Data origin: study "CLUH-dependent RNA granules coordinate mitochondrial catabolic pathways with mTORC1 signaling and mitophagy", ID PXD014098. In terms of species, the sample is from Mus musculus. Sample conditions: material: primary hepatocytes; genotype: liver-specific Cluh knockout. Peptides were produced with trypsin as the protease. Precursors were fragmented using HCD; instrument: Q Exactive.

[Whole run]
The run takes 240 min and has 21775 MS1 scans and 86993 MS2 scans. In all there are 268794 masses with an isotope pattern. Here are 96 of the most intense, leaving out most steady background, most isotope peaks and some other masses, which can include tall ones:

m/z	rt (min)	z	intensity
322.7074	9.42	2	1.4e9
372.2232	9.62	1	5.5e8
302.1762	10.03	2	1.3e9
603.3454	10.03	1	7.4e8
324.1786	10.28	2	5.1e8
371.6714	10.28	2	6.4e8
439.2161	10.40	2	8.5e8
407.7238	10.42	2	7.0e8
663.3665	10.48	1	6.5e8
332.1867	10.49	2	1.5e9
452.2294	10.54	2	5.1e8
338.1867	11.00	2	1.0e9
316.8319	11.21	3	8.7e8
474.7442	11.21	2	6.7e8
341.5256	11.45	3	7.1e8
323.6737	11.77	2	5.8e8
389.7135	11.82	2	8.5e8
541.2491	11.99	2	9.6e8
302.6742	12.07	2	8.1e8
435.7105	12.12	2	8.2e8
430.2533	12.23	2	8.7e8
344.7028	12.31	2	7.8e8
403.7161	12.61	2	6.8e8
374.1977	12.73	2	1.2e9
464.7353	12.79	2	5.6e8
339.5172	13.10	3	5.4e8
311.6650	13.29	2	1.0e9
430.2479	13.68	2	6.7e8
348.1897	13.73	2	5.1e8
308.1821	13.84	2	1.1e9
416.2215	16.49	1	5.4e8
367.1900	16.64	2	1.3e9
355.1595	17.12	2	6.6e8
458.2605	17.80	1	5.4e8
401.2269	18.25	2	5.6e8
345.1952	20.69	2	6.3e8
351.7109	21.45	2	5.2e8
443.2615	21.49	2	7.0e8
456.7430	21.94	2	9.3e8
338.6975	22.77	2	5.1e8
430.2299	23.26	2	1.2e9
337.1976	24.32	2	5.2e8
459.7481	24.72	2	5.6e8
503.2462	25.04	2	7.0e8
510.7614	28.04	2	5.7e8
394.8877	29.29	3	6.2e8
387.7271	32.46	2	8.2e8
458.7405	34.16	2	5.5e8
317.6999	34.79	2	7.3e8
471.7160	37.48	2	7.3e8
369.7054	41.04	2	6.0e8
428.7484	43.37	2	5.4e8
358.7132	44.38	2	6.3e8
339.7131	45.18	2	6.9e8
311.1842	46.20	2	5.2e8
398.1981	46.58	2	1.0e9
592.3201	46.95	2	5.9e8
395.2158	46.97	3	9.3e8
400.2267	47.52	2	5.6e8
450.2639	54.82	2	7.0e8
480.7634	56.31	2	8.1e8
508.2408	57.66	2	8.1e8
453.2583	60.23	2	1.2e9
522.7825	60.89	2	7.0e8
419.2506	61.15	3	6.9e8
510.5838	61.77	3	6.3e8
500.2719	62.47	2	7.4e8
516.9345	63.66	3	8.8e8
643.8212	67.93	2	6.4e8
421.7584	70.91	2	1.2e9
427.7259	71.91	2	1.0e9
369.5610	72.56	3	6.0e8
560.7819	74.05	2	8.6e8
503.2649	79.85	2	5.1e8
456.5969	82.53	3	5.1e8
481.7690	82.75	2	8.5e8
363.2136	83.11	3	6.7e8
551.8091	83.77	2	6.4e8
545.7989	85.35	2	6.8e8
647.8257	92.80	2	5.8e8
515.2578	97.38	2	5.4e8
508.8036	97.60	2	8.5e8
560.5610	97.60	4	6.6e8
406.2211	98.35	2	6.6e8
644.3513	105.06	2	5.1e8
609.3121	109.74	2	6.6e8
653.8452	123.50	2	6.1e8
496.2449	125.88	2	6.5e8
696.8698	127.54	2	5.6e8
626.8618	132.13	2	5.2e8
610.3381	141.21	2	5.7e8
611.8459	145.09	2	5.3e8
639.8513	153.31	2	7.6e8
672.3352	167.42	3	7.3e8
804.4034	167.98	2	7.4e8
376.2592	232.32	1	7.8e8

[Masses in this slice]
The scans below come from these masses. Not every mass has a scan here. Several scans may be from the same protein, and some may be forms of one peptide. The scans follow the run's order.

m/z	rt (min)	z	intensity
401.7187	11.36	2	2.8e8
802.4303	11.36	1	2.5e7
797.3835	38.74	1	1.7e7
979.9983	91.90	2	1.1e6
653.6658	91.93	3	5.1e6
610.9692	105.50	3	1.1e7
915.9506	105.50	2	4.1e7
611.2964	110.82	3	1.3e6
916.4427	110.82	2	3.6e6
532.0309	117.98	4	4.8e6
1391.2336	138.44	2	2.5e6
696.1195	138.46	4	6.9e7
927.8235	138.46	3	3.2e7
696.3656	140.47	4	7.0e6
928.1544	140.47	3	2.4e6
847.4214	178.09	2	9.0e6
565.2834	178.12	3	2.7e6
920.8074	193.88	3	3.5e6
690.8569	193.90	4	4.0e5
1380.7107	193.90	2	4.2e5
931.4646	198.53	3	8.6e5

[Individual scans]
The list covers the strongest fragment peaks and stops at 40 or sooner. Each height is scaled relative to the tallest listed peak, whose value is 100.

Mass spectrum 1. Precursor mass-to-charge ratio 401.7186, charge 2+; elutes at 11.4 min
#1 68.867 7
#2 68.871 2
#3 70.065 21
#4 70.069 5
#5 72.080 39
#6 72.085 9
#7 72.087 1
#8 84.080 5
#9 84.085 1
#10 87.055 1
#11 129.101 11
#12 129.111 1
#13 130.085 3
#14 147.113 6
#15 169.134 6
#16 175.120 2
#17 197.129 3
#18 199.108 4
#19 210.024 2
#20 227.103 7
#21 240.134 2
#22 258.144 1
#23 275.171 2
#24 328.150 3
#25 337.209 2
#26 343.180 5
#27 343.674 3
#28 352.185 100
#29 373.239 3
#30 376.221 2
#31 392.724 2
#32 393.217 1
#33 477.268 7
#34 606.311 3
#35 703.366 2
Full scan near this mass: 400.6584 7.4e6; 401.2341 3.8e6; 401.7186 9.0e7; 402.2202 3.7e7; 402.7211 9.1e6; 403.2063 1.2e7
Top hit: VPETTQK
Confidence: 0.99
Peak identities:
#1 68.867 7 (unknown)
#2 68.871 2 (unknown)
#3 70.065 21 (imm P)
#4 70.069 5 (unknown)
#5 72.080 39 (imm V)
#6 72.085 9 (unknown)
#7 72.087 1 (unknown)
#8 84.080 5 (imm K-NH3)
#9 84.085 1 (unknown)
#10 87.055 1 (unknown)
#11 129.101 11 (unknown)
#12 129.111 1 (unknown)
#13 130.085 3 (y1-NH3+)
#14 147.113 6 (y1+)
#15 169.134 6 (a2+)
#16 175.120 2 (unknown)
#17 197.129 3 (b2+)
#18 199.108 4 (int(PE-CO))
#19 210.024 2 (unknown)
#20 227.103 7 (int(PE))
#21 240.134 2 (unknown)
#22 258.144 1 (y2-NH3+)
#23 275.171 2 (y2+)
#24 328.150 3 (int(PET))
#25 337.209 2 (unknown)
#26 343.180 5 (y6-H2O++)
#27 343.674 3 (y6-NH3++)
#28 352.185 100 (y6++)
#29 373.239 3 (unknown)
#30 376.221 2 (y3+)
#31 392.724 2 (unknown)
#32 393.217 1 (unknown)
#33 477.268 7 (y4+)
#34 606.311 3 (y5+)
#35 703.366 2 (y6+)

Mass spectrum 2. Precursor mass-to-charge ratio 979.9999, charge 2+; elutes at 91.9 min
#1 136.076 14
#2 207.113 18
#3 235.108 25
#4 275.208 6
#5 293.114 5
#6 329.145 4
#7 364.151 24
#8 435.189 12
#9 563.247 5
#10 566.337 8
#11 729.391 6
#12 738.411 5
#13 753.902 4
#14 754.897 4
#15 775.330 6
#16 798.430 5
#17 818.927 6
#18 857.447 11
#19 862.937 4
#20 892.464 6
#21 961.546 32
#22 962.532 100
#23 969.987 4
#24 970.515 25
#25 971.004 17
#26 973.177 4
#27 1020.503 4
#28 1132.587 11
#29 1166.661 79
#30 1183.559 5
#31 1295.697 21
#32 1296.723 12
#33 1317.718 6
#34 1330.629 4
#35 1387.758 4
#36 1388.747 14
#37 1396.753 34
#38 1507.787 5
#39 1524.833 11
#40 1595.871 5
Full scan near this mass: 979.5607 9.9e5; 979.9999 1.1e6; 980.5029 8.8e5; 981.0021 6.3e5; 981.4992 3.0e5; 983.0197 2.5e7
Top hit: AYEAQTEPVLQYYQKK
Confidence: 0.99
Peak identities:
#1 136.076 14 (imm Y)
#2 207.113 18 (a2+)
#3 235.108 25 (b2+)
#4 275.208 6 (y2+)
#5 293.114 5 (int(YE))
#6 329.145 4 (int(EAQ))
#7 364.151 24 (b3+)
#8 435.189 12 (b4+)
#9 563.247 5 (b5+)
#10 566.337 8 (y4+)
#11 729.391 6 (y5+)
#12 738.411 5 (unknown)
#13 753.902 4 (y12-H2O++)
#14 754.897 4 (unknown)
#15 775.330 6 (b7-H2O+)
#16 798.430 5 (y13++)
#17 818.927 6 (unknown)
#18 857.447 11 (y6+)
#19 862.937 4 (y14++)
#20 892.464 6 (unknown)
#21 961.546 32 (unknown)
#22 962.532 100 (unknown)
#23 969.987 4 (unknown)
#24 970.515 25 (unknown)
#25 971.004 17 (precursor-H2O++)
#26 973.177 4 (unknown)
#27 1020.503 4 (unknown)
#28 1132.587 11 (unknown)
#29 1166.661 79 (y9+)
#30 1183.559 5 (unknown)
#31 1295.697 21 (y10+)
#32 1296.723 12 (unknown)
#33 1317.718 6 (unknown)
#34 1330.629 4 (unknown)
#35 1387.758 4 (unknown)
#36 1388.747 14 (unknown)
#37 1396.753 34 (y11+)
#38 1507.787 5 (y12-NH3+)
#39 1524.833 11 (y12+)
#40 1595.871 5 (y13+)

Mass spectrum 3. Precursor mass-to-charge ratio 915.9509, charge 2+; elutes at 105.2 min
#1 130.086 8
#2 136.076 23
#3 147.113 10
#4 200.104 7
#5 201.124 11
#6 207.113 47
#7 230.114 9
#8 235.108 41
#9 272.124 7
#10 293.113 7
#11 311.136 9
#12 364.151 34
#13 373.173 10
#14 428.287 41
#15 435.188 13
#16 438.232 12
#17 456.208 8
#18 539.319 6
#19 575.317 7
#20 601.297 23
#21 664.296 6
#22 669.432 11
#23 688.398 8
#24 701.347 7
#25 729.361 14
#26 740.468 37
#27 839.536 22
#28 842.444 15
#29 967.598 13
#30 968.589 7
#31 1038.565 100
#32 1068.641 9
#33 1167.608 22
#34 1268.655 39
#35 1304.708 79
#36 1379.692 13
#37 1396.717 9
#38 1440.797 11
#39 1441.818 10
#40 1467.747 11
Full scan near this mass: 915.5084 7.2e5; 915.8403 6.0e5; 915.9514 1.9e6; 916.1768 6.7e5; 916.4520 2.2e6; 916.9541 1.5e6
Against scan 2, this peptide measures about 128.10 Da lighter. Shared peaks include that scan's b2+, b3+ and b4+. Shifted by that mass: that scan's y2+ to 147.113 (y1+ here), y4+ to 438.232 (y3+ here), y5+ to 601.297 (y4+ here), y6+ to 729.361 (y5+ here), y9+ to 1038.565 (y8+ here).
Top hit: AYEAQTEPVLQYYQK
Confidence: 0.99
Peak identities:
#1 130.086 8 (y1-NH3+)
#2 136.076 23 (imm Y)
#3 147.113 10 (y1+)
#4 200.104 7 (int(AQ))
#5 201.124 11 (unknown)
#6 207.113 47 (a2+)
#7 230.114 9 (int(QT))
#8 235.108 41 (b2+)
#9 272.124 7 (unknown)
#10 293.113 7 (int(YE))
#11 311.136 9 (unknown)
#12 364.151 34 (b3+)
#13 373.173 10 (unknown)
#14 428.287 41 (unknown)
#15 435.188 13 (b4+)
#16 438.232 12 (y3+)
#17 456.208 8 (int(QTEP))
#18 539.319 6 (unknown)
#19 575.317 7 (unknown)
#20 601.297 23 (y4+)
#21 664.296 6 (b6+)
#22 669.432 11 (unknown)
#23 688.398 8 (unknown)
#24 701.347 7 (unknown)
#25 729.361 14 (y5+)
#26 740.468 37 (unknown)
#27 839.536 22 (unknown)
#28 842.444 15 (y6+)
#29 967.598 13 (unknown)
#30 968.589 7 (unknown)
#31 1038.565 100 (y8+)
#32 1068.641 9 (unknown)
#33 1167.608 22 (y9+)
#34 1268.655 39 (y10+)
#35 1304.708 79 (unknown)
#36 1379.692 13 (y11-NH3+)
#37 1396.717 9 (y11+)
#38 1440.797 11 (unknown)
#39 1441.818 10 (unknown)
#40 1467.747 11 (y12+)

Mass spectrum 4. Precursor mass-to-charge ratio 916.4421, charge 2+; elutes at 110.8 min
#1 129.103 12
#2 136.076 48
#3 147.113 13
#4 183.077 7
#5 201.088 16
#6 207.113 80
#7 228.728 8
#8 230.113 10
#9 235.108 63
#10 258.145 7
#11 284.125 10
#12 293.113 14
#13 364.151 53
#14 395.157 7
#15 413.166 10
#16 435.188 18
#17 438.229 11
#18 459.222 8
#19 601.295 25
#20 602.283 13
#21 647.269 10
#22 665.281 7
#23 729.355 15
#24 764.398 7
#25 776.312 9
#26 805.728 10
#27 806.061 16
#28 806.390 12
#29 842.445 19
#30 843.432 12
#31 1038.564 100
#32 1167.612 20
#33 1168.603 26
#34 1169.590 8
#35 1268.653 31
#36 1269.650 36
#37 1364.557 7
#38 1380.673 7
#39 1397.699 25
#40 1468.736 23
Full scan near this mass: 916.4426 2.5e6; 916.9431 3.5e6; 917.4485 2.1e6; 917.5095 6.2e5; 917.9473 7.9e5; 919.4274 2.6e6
Relative to scan 3, this peptide measures about 0.98 Da heavier. Shared peaks include scan 3's b4+, y1+, y4+, y5+, y6+, y8+, y9+ and y10+. Shifted by that mass: scan 3's b6+ to 665.281, y11+ to 1397.699, y12+ to 1468.736.
Top hit: AYEAQ[Deamidated]TEPVLQYYQK
Confidence: 0.95
Peak identities:
#1 129.103 12 (y1-H2O+)
#2 136.076 48 (imm Y)
#3 147.113 13 (y1+)
#4 183.077 7 (int(EA-H2O))
#5 201.088 16 (int(EA))
#6 207.113 80 (a2+)
#7 228.728 8 (unknown)
#8 230.113 10 (unknown)
#9 235.108 63 (b2+)
#10 258.145 7 (y2-NH3+)
#11 284.125 10 (unknown)
#12 293.113 14 (int(YE))
#13 364.151 53 (b3+)
#14 395.157 7 (unknown)
#15 413.166 10 (unknown)
#16 435.188 18 (b4+)
#17 438.229 11 (unknown)
#18 459.222 8 (unknown)
#19 601.295 25 (y4+)
#20 602.283 13 (unknown)
#21 647.269 10 (b6-H2O+)
#22 665.281 7 (b6+)
#23 729.355 15 (y5+)
#24 764.398 7 (int(PVLQYY))
#25 776.312 9 (b7-H2O+)
#26 805.728 10 (unknown)
#27 806.061 16 (unknown)
#28 806.390 12 (unknown)
#29 842.445 19 (y6+)
#30 843.432 12 (unknown)
#31 1038.564 100 (y8+)
#32 1167.612 20 (y9+)
#33 1168.603 26 (unknown)
#34 1169.590 8 (unknown)
#35 1268.653 31 (y10+)
#36 1269.650 36 (y10+ iso1)
#37 1364.557 7 (unknown)
#38 1380.673 7 (y11-NH3+)
#39 1397.699 25 (y11+)
#40 1468.736 23 (y12+)

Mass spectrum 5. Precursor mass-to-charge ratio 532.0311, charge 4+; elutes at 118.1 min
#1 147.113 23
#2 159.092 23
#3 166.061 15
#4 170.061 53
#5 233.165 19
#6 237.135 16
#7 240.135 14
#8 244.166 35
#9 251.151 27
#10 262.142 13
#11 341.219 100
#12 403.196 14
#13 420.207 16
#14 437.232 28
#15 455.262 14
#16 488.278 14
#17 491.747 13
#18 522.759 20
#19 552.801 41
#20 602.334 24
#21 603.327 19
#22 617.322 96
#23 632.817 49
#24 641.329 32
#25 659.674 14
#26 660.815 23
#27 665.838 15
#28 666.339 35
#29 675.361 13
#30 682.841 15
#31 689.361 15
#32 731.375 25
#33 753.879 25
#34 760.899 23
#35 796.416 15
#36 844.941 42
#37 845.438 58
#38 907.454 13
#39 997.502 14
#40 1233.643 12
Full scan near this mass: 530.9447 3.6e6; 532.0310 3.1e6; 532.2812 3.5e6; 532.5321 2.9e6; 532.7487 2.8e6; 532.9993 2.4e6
Top hit: WIHPASGRVYNIEFNPPK
Confidence: 0.99
Peak identities:
#1 147.113 23 (y1+)
#2 159.092 23 (imm W)
#3 166.061 15 (unknown)
#4 170.061 53 (unknown)
#5 233.165 19 (unknown)
#6 237.135 16 (unknown)
#7 240.135 14 (unknown)
#8 244.166 35 (y2+)
#9 251.151 27 (int(IH))
#10 262.142 13 (unknown)
#11 341.219 100 (y3+)
#12 403.196 14 (unknown)
#13 420.207 16 (unknown)
#14 437.232 28 (b3+)
#15 455.262 14 (y4+)
#16 488.278 14 (unknown)
#17 491.747 13 (unknown)
#18 522.759 20 (unknown)
#19 552.801 41 (unknown)
#20 602.334 24 (y5+)
#21 603.327 19 (unknown)
#22 617.322 96 (unknown)
#23 632.817 49 (b11-NH3++)
#24 641.329 32 (b11++)
#25 659.674 14 (unknown)
#26 660.815 23 (unknown)
#27 665.838 15 (unknown)
#28 666.339 35 (unknown)
#29 675.361 13 (unknown)
#30 682.841 15 (unknown)
#31 689.361 15 (b12-NH3++)
#32 731.375 25 (y6+)
#33 753.879 25 (b13-NH3++)
#34 760.899 23 (y13++)
#35 796.416 15 (y14++)
#36 844.941 42 (y15++)
#37 845.438 58 (y15++ iso1)
#38 907.454 13 (unknown)
#39 997.502 14 (unknown)
#40 1233.643 12 (unknown)

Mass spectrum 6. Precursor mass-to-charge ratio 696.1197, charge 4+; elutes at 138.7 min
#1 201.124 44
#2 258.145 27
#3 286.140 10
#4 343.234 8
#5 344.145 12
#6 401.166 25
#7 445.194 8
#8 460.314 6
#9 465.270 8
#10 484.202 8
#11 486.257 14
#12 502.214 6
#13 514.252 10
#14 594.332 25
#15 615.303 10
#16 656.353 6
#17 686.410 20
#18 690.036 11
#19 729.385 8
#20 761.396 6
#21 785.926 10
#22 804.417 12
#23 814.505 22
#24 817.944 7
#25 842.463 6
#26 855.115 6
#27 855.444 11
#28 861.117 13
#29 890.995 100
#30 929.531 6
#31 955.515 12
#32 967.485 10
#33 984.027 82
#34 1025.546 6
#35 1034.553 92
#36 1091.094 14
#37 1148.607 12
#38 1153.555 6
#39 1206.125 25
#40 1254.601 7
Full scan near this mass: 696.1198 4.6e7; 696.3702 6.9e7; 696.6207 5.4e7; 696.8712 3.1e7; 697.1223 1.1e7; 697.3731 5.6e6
Top hit: TVGIDDLTGEPLIQREDDKPETVIK
Confidence: 0.99
Peak identities:
#1 201.124 44 (b2+)
#2 258.145 27 (b3+)
#3 286.140 10 (int(GID))
#4 343.234 8 (unknown)
#5 344.145 12 (int(IDD))
#6 401.166 25 (int(GIDD))
#7 445.194 8 (int(DDLT))
#8 460.314 6 (y4+)
#9 465.270 8 (y8++)
#10 484.202 8 (unknown)
#11 486.257 14 (b5+)
#12 502.214 6 (unknown)
#13 514.252 10 (unknown)
#14 594.332 25 (y15+++)
#15 615.303 10 (unknown)
#16 656.353 6 (y17+++)
#17 686.410 20 (y6+)
#18 690.036 11 (y18+++)
#19 729.385 8 (y12++)
#20 761.396 6 (unknown)
#21 785.926 10 (y13++)
#22 804.417 12 (y21+++)
#23 814.505 22 (y7+)
#24 817.944 7 (unknown)
#25 842.463 6 (y14++)
#26 855.115 6 (unknown)
#27 855.444 11 (unknown)
#28 861.117 13 (y23+++)
#29 890.995 100 (y15++)
#30 929.531 6 (y8+)
#31 955.515 12 (y16++)
#32 967.485 10 (unknown)
#33 984.027 82 (y17++)
#34 1025.546 6 (y18-H2O++)
#35 1034.553 92 (y18++)
#36 1091.094 14 (y19++)
#37 1148.607 12 (y20++)
#38 1153.555 6 (unknown)
#39 1206.125 25 (y21++)
#40 1254.601 7 (unknown)

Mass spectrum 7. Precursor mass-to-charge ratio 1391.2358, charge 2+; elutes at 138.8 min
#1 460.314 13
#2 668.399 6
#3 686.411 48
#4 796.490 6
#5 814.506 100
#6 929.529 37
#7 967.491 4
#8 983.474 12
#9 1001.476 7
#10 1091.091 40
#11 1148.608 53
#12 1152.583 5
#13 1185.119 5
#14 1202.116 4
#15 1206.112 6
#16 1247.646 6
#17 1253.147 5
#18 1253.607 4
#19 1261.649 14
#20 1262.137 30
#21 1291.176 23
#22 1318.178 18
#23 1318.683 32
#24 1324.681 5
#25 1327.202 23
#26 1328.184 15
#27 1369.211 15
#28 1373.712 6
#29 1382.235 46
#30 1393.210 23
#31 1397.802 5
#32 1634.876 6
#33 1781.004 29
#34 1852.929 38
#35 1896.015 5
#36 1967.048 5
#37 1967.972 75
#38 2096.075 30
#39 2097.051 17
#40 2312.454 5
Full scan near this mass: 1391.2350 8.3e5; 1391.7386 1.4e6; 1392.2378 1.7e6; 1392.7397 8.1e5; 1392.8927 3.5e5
The same neutral mass as scan 6, in a different charge state and at about the same time. Recurring here: that scan's y4+, y6+, y7+, y8+, y19++, y20++ and y21++.
Top hit: TVGIDDLTGEPLIQREDDKPETVIK
Confidence: 0.99
Peak identities:
#1 460.314 13 (y4+)
#2 668.399 6 (y6-H2O+)
#3 686.411 48 (y6+)
#4 796.490 6 (y7-H2O+)
#5 814.506 100 (y7+)
#6 929.529 37 (y8+)
#7 967.491 4 (unknown)
#8 983.474 12 (b10-H2O+)
#9 1001.476 7 (b10+)
#10 1091.091 40 (y19++)
#11 1148.608 53 (y20++)
#12 1152.583 5 (b21-H2O++)
#13 1185.119 5 (unknown)
#14 1202.116 4 (unknown)
#15 1206.112 6 (y21++)
#16 1247.646 6 (unknown)
#17 1253.147 5 (unknown)
#18 1253.607 4 (unknown)
#19 1261.649 14 (b23++)
#20 1262.137 30 (unknown)
#21 1291.176 23 (y23++)
#22 1318.178 18 (b24++)
#23 1318.683 32 (b24++ iso1)
#24 1324.681 5 (b13+)
#25 1327.202 23 (unknown)
#26 1328.184 15 (unknown)
#27 1369.211 15 (unknown)
#28 1373.712 6 (unknown)
#29 1382.235 46 (precursor-H2O++)
#30 1393.210 23 (unknown)
#31 1397.802 5 (unknown)
#32 1634.876 6 (unknown)
#33 1781.004 29 (y15+)
#34 1852.929 38 (b17+)
#35 1896.015 5 (unknown)
#36 1967.048 5 (y17+)
#37 1967.972 75 (b18+)
#38 2096.075 30 (b19+)
#39 2097.051 17 (unknown)
#40 2312.454 5 (unknown)

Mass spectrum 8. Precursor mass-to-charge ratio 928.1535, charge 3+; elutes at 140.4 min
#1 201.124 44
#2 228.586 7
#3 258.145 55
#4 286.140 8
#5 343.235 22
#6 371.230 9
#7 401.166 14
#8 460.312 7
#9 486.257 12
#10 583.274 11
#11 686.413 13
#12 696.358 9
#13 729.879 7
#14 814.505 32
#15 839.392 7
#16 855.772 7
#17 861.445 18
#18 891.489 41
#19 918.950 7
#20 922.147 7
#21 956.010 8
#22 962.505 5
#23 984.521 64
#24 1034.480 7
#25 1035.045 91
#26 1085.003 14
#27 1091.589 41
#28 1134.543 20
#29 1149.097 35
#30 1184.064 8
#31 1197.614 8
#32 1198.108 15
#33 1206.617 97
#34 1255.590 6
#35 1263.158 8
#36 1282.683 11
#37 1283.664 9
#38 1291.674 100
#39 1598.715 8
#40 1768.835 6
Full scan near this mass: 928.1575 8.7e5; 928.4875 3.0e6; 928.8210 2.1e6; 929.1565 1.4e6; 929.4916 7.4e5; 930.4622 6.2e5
Against scan 7, this peptide measures about 0.98 Da heavier. Recurring here: that scan's y4+, y6+ and y7+. Moved by the same mass, divided by the ion's charge: scan 7's y19++ to 1091.589, y20++ to 1149.097, y21++ to 1206.617, y23++ to 1291.674.
Top hit: TVGIDDLTGEPLIQ[Deamidated]REDDKPETVIK
Confidence: 0.90
Peak identities:
#1 201.124 44 (b2+)
#2 228.586 7 (unknown)
#3 258.145 55 (b3+)
#4 286.140 8 (int(GID))
#5 343.235 22 (a4+)
#6 371.230 9 (b4+)
#7 401.166 14 (int(GIDD))
#8 460.312 7 (y4+)
#9 486.257 12 (b5+)
#10 583.274 11 (b6-H2O+)
#11 686.413 13 (y6+)
#12 696.358 9 (b7-H2O+)
#13 729.879 7 (y12++)
#14 814.505 32 (y7+)
#15 839.392 7 (unknown)
#16 855.772 7 (unknown)
#17 861.445 18 (y23+++)
#18 891.489 41 (y15++)
#19 918.950 7 (b17-NH3++)
#20 922.147 7 (precursor-H2O+++)
#21 956.010 8 (y16++)
#22 962.505 5 (unknown)
#23 984.521 64 (y17++)
#24 1034.480 7 (unknown)
#25 1035.045 91 (y18++)
#26 1085.003 14 (unknown)
#27 1091.589 41 (y19++)
#28 1134.543 20 (unknown)
#29 1149.097 35 (y20++)
#30 1184.064 8 (unknown)
#31 1197.614 8 (y21-H2O++)
#32 1198.108 15 (y21-NH3++)
#33 1206.617 97 (y21++)
#34 1255.590 6 (unknown)
#35 1263.158 8 (y22++)
#36 1282.683 11 (unknown)
#37 1283.664 9 (unknown)
#38 1291.674 100 (y23++)
#39 1598.715 8 (unknown)
#40 1768.835 6 (unknown)

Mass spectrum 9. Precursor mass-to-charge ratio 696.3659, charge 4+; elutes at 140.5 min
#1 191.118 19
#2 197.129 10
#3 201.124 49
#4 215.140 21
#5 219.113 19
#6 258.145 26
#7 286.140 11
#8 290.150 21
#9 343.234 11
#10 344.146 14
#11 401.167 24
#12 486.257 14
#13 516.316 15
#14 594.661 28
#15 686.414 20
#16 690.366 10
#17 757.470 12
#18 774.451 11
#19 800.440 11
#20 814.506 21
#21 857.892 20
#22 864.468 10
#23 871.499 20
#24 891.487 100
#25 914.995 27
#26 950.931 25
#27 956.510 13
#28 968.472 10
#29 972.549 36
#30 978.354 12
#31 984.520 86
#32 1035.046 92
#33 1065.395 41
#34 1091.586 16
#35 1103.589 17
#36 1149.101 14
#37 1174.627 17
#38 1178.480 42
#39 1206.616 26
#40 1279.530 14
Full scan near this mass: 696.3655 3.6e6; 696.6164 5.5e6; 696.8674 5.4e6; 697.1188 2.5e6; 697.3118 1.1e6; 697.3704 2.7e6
The same neutral mass as scan 8, at another charge and at about the same time. Shared peaks include scan 8's y6+, y7+, y15++, y17++, y18++, y19++, y20++ and y21++.
Top hit: TVGIDDLTGEPLIQ[Deamidated]REDDKPETVIK
Confidence: 0.80
Peak identities:
#1 191.118 19 (unknown)
#2 197.129 10 (int(LT-H2O))
#3 201.124 49 (b2+)
#4 215.140 21 (int(LT))
#5 219.113 19 (unknown)
#6 258.145 26 (b3+)
#7 286.140 11 (int(GID))
#8 290.150 21 (unknown)
#9 343.234 11 (unknown)
#10 344.146 14 (int(IDD))
#11 401.167 24 (int(GIDD))
#12 486.257 14 (b5+)
#13 516.316 15 (unknown)
#14 594.661 28 (y15+++)
#15 686.414 20 (y6+)
#16 690.366 10 (y18+++)
#17 757.470 12 (unknown)
#18 774.451 11 (unknown)
#19 800.440 11 (unknown)
#20 814.506 21 (y7+)
#21 857.892 20 (unknown)
#22 864.468 10 (unknown)
#23 871.499 20 (unknown)
#24 891.487 100 (y15++)
#25 914.995 27 (unknown)
#26 950.931 25 (unknown)
#27 956.510 13 (unknown)
#28 968.472 10 (unknown)
#29 972.549 36 (unknown)
#30 978.354 12 (unknown)
#31 984.520 86 (y17++)
#32 1035.046 92 (y18++)
#33 1065.395 41 (unknown)
#34 1091.586 16 (y19++)
#35 1103.589 17 (unknown)
#36 1149.101 14 (y20++)
#37 1174.627 17 (unknown)
#38 1178.480 42 (unknown)
#39 1206.616 26 (y21++)
#40 1279.530 14 (unknown)

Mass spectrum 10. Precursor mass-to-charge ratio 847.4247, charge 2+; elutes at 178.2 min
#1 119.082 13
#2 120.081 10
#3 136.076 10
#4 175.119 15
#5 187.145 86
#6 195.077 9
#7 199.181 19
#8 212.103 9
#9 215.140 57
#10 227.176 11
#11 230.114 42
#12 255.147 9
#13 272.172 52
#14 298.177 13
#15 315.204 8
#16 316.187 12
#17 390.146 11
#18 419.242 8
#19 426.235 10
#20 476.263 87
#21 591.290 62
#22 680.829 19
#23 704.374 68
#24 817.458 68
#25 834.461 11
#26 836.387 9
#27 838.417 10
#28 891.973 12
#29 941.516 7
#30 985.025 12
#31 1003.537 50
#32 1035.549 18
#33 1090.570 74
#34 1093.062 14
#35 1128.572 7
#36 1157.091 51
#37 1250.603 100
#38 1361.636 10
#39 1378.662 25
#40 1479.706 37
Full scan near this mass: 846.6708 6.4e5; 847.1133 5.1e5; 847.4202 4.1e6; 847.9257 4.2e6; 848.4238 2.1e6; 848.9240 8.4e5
Top hit: TLTQC[Carbamidomethyl]SWLLDGFPR
Confidence: 0.99
Peak identities:
#1 119.082 13 (unknown)
#2 120.081 10 (imm F)
#3 136.076 10 (unknown)
#4 175.119 15 (y1+)
#5 187.145 86 (a2+)
#6 195.077 9 (unknown)
#7 199.181 19 (int(LL-CO))
#8 212.103 9 (int(TQ-H2O))
#9 215.140 57 (b2+)
#10 227.176 11 (int(LL))
#11 230.114 42 (int(TQ))
#12 255.147 9 (y2-NH3+)
#13 272.172 52 (y2+)
#14 298.177 13 (b3-H2O+)
#15 315.204 8 (unknown)
#16 316.187 12 (b3+)
#17 390.146 11 (int(TQC[Carbamidomethyl]))
#18 419.242 8 (y3+)
#19 426.235 10 (b4-H2O+)
#20 476.263 87 (y4+)
#21 591.290 62 (y5+)
#22 680.829 19 (y11-H2O++)
#23 704.374 68 (y6+)
#24 817.458 68 (y7+)
#25 834.461 11 (unknown)
#26 836.387 9 (unknown)
#27 838.417 10 (precursor-H2O++)
#28 891.973 12 (unknown)
#29 941.516 7 (unknown)
#30 985.025 12 (unknown)
#31 1003.537 50 (y8+)
#32 1035.549 18 (unknown)
#33 1090.570 74 (y9+)
#34 1093.062 14 (unknown)
#35 1128.572 7 (unknown)
#36 1157.091 51 (unknown)
#37 1250.603 100 (y10+)
#38 1361.636 10 (y11-NH3+)
#39 1378.662 25 (y11+)
#40 1479.706 37 (y12+)

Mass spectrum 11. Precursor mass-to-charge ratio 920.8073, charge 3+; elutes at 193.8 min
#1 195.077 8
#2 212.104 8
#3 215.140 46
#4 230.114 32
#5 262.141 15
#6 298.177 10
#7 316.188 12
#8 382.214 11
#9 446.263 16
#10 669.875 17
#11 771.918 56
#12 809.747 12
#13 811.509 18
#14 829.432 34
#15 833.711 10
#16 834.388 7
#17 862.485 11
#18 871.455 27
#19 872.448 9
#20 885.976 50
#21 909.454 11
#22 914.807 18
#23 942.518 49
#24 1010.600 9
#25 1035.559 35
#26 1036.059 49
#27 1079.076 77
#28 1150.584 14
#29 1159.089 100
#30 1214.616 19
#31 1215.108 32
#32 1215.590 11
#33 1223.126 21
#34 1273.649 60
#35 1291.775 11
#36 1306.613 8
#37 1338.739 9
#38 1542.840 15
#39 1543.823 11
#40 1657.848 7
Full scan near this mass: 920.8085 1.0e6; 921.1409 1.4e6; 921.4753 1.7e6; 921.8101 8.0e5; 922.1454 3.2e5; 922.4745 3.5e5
Relative to scan 10, the neutral mass is about 1066.57 Da heavier. The peaks in common include that scan's b2+ and b3+. Shifted by that mass: scan 10's y2+ to 1338.739 (y12+ here), y4+ to 1542.840 (y14+ here), y5+ to 1657.848 (y15+ here).
Top hit: TLTQC[Carbamidomethyl]SWLLDGFPRTLPQAEALDK
Confidence: 0.99
Peak identities:
#1 195.077 8 (unknown)
#2 212.104 8 (int(TQ-H2O))
#3 215.140 46 (b2+)
#4 230.114 32 (int(TQ))
#5 262.141 15 (y2+)
#6 298.177 10 (b3-H2O+)
#7 316.188 12 (b3+)
#8 382.214 11 (unknown)
#9 446.263 16 (y4+)
#10 669.875 17 (y12++)
#11 771.918 56 (y14++)
#12 809.747 12 (unknown)
#13 811.509 18 (unknown)
#14 829.432 34 (y15++)
#15 833.711 10 (unknown)
#16 834.388 7 (unknown)
#17 862.485 11 (unknown)
#18 871.455 27 (y8+)
#19 872.448 9 (unknown)
#20 885.976 50 (y16++)
#21 909.454 11 (unknown)
#22 914.807 18 (precursor-H2O+++)
#23 942.518 49 (y17++)
#24 1010.600 9 (unknown)
#25 1035.559 35 (y18++)
#26 1036.059 49 (y18++ iso1)
#27 1079.076 77 (y19++)
#28 1150.584 14 (y20-NH3++)
#29 1159.089 100 (y20++)
#30 1214.616 19 (y21-NH3++)
#31 1215.108 32 (y21-NH3++ iso1)
#32 1215.590 11 (unknown)
#33 1223.126 21 (y21++)
#34 1273.649 60 (y22++)
#35 1291.775 11 (unknown)
#36 1306.613 8 (unknown)
#37 1338.739 9 (y12+)
#38 1542.840 15 (y14+)
#39 1543.823 11 (unknown)
#40 1657.848 7 (y15+)

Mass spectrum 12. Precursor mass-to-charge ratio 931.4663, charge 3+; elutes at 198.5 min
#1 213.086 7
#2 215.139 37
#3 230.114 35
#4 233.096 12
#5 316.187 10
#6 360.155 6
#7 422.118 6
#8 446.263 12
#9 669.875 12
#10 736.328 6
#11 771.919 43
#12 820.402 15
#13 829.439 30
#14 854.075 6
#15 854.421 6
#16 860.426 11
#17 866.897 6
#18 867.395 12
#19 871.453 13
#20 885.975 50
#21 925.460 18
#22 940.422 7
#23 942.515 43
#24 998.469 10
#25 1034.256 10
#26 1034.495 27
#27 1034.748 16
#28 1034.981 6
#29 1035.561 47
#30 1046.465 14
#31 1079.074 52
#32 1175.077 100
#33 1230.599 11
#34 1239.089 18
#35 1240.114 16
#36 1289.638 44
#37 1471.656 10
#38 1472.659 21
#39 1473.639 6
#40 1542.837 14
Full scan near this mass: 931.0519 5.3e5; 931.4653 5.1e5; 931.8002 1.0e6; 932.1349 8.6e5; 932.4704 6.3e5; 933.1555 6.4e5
Top hit: unassigned

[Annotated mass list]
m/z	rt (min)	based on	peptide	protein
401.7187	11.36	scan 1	VPETTQK	Ak3
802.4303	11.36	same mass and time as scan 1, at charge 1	VPETTQK	Ak3
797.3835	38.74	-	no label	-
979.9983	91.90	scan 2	AYEAQTEPVLQYYQKK	Ak3
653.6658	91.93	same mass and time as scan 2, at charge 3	AYEAQTEPVLQYYQKK	Ak3
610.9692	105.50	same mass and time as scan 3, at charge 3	AYEAQTEPVLQYYQK	Ak3
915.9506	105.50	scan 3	AYEAQTEPVLQYYQK	Ak3
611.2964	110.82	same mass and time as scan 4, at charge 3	AYEAQ[Deamidated]TEPVLQYYQK	Ak3
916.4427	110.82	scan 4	AYEAQ[Deamidated]TEPVLQYYQK	Ak3
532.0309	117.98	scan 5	WIHPASGRVYNIEFNPPK	Ak3
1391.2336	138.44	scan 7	TVGIDDLTGEPLIQREDDKPETVIK	Ak3
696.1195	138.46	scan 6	TVGIDDLTGEPLIQREDDKPETVIK	Ak3
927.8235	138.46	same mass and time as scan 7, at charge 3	TVGIDDLTGEPLIQREDDKPETVIK	Ak3
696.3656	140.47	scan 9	TVGIDDLTGEPLIQ[Deamidated]REDDKPETVIK (uncertain)	Ak3, if the peptide is right
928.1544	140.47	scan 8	TVGIDDLTGEPLIQ[Deamidated]REDDKPETVIK	Ak3
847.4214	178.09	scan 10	TLTQC[Carbamidomethyl]SWLLDGFPR	Ak3
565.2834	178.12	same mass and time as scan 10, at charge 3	TLTQC[Carbamidomethyl]SWLLDGFPR	Ak3
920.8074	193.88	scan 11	TLTQC[Carbamidomethyl]SWLLDGFPRTLPQAEALDK	Ak3
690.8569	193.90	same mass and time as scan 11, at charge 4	TLTQC[Carbamidomethyl]SWLLDGFPRTLPQAEALDK	Ak3
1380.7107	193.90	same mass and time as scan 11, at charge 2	TLTQC[Carbamidomethyl]SWLLDGFPRTLPQAEALDK	Ak3
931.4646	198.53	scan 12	no label	-

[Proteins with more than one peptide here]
- Scans 1, 2, 3, 4, 5, 6, 7, 8, 10 and 11: 7 peptides of GTP:AMP phosphotransferase AK3, mitochondrial (Ak3, Q9WTP7). These scans cover residues 81-104, 129-171, 175-190 and 216-222 of its 227 residues. Scan 9 may belong here too.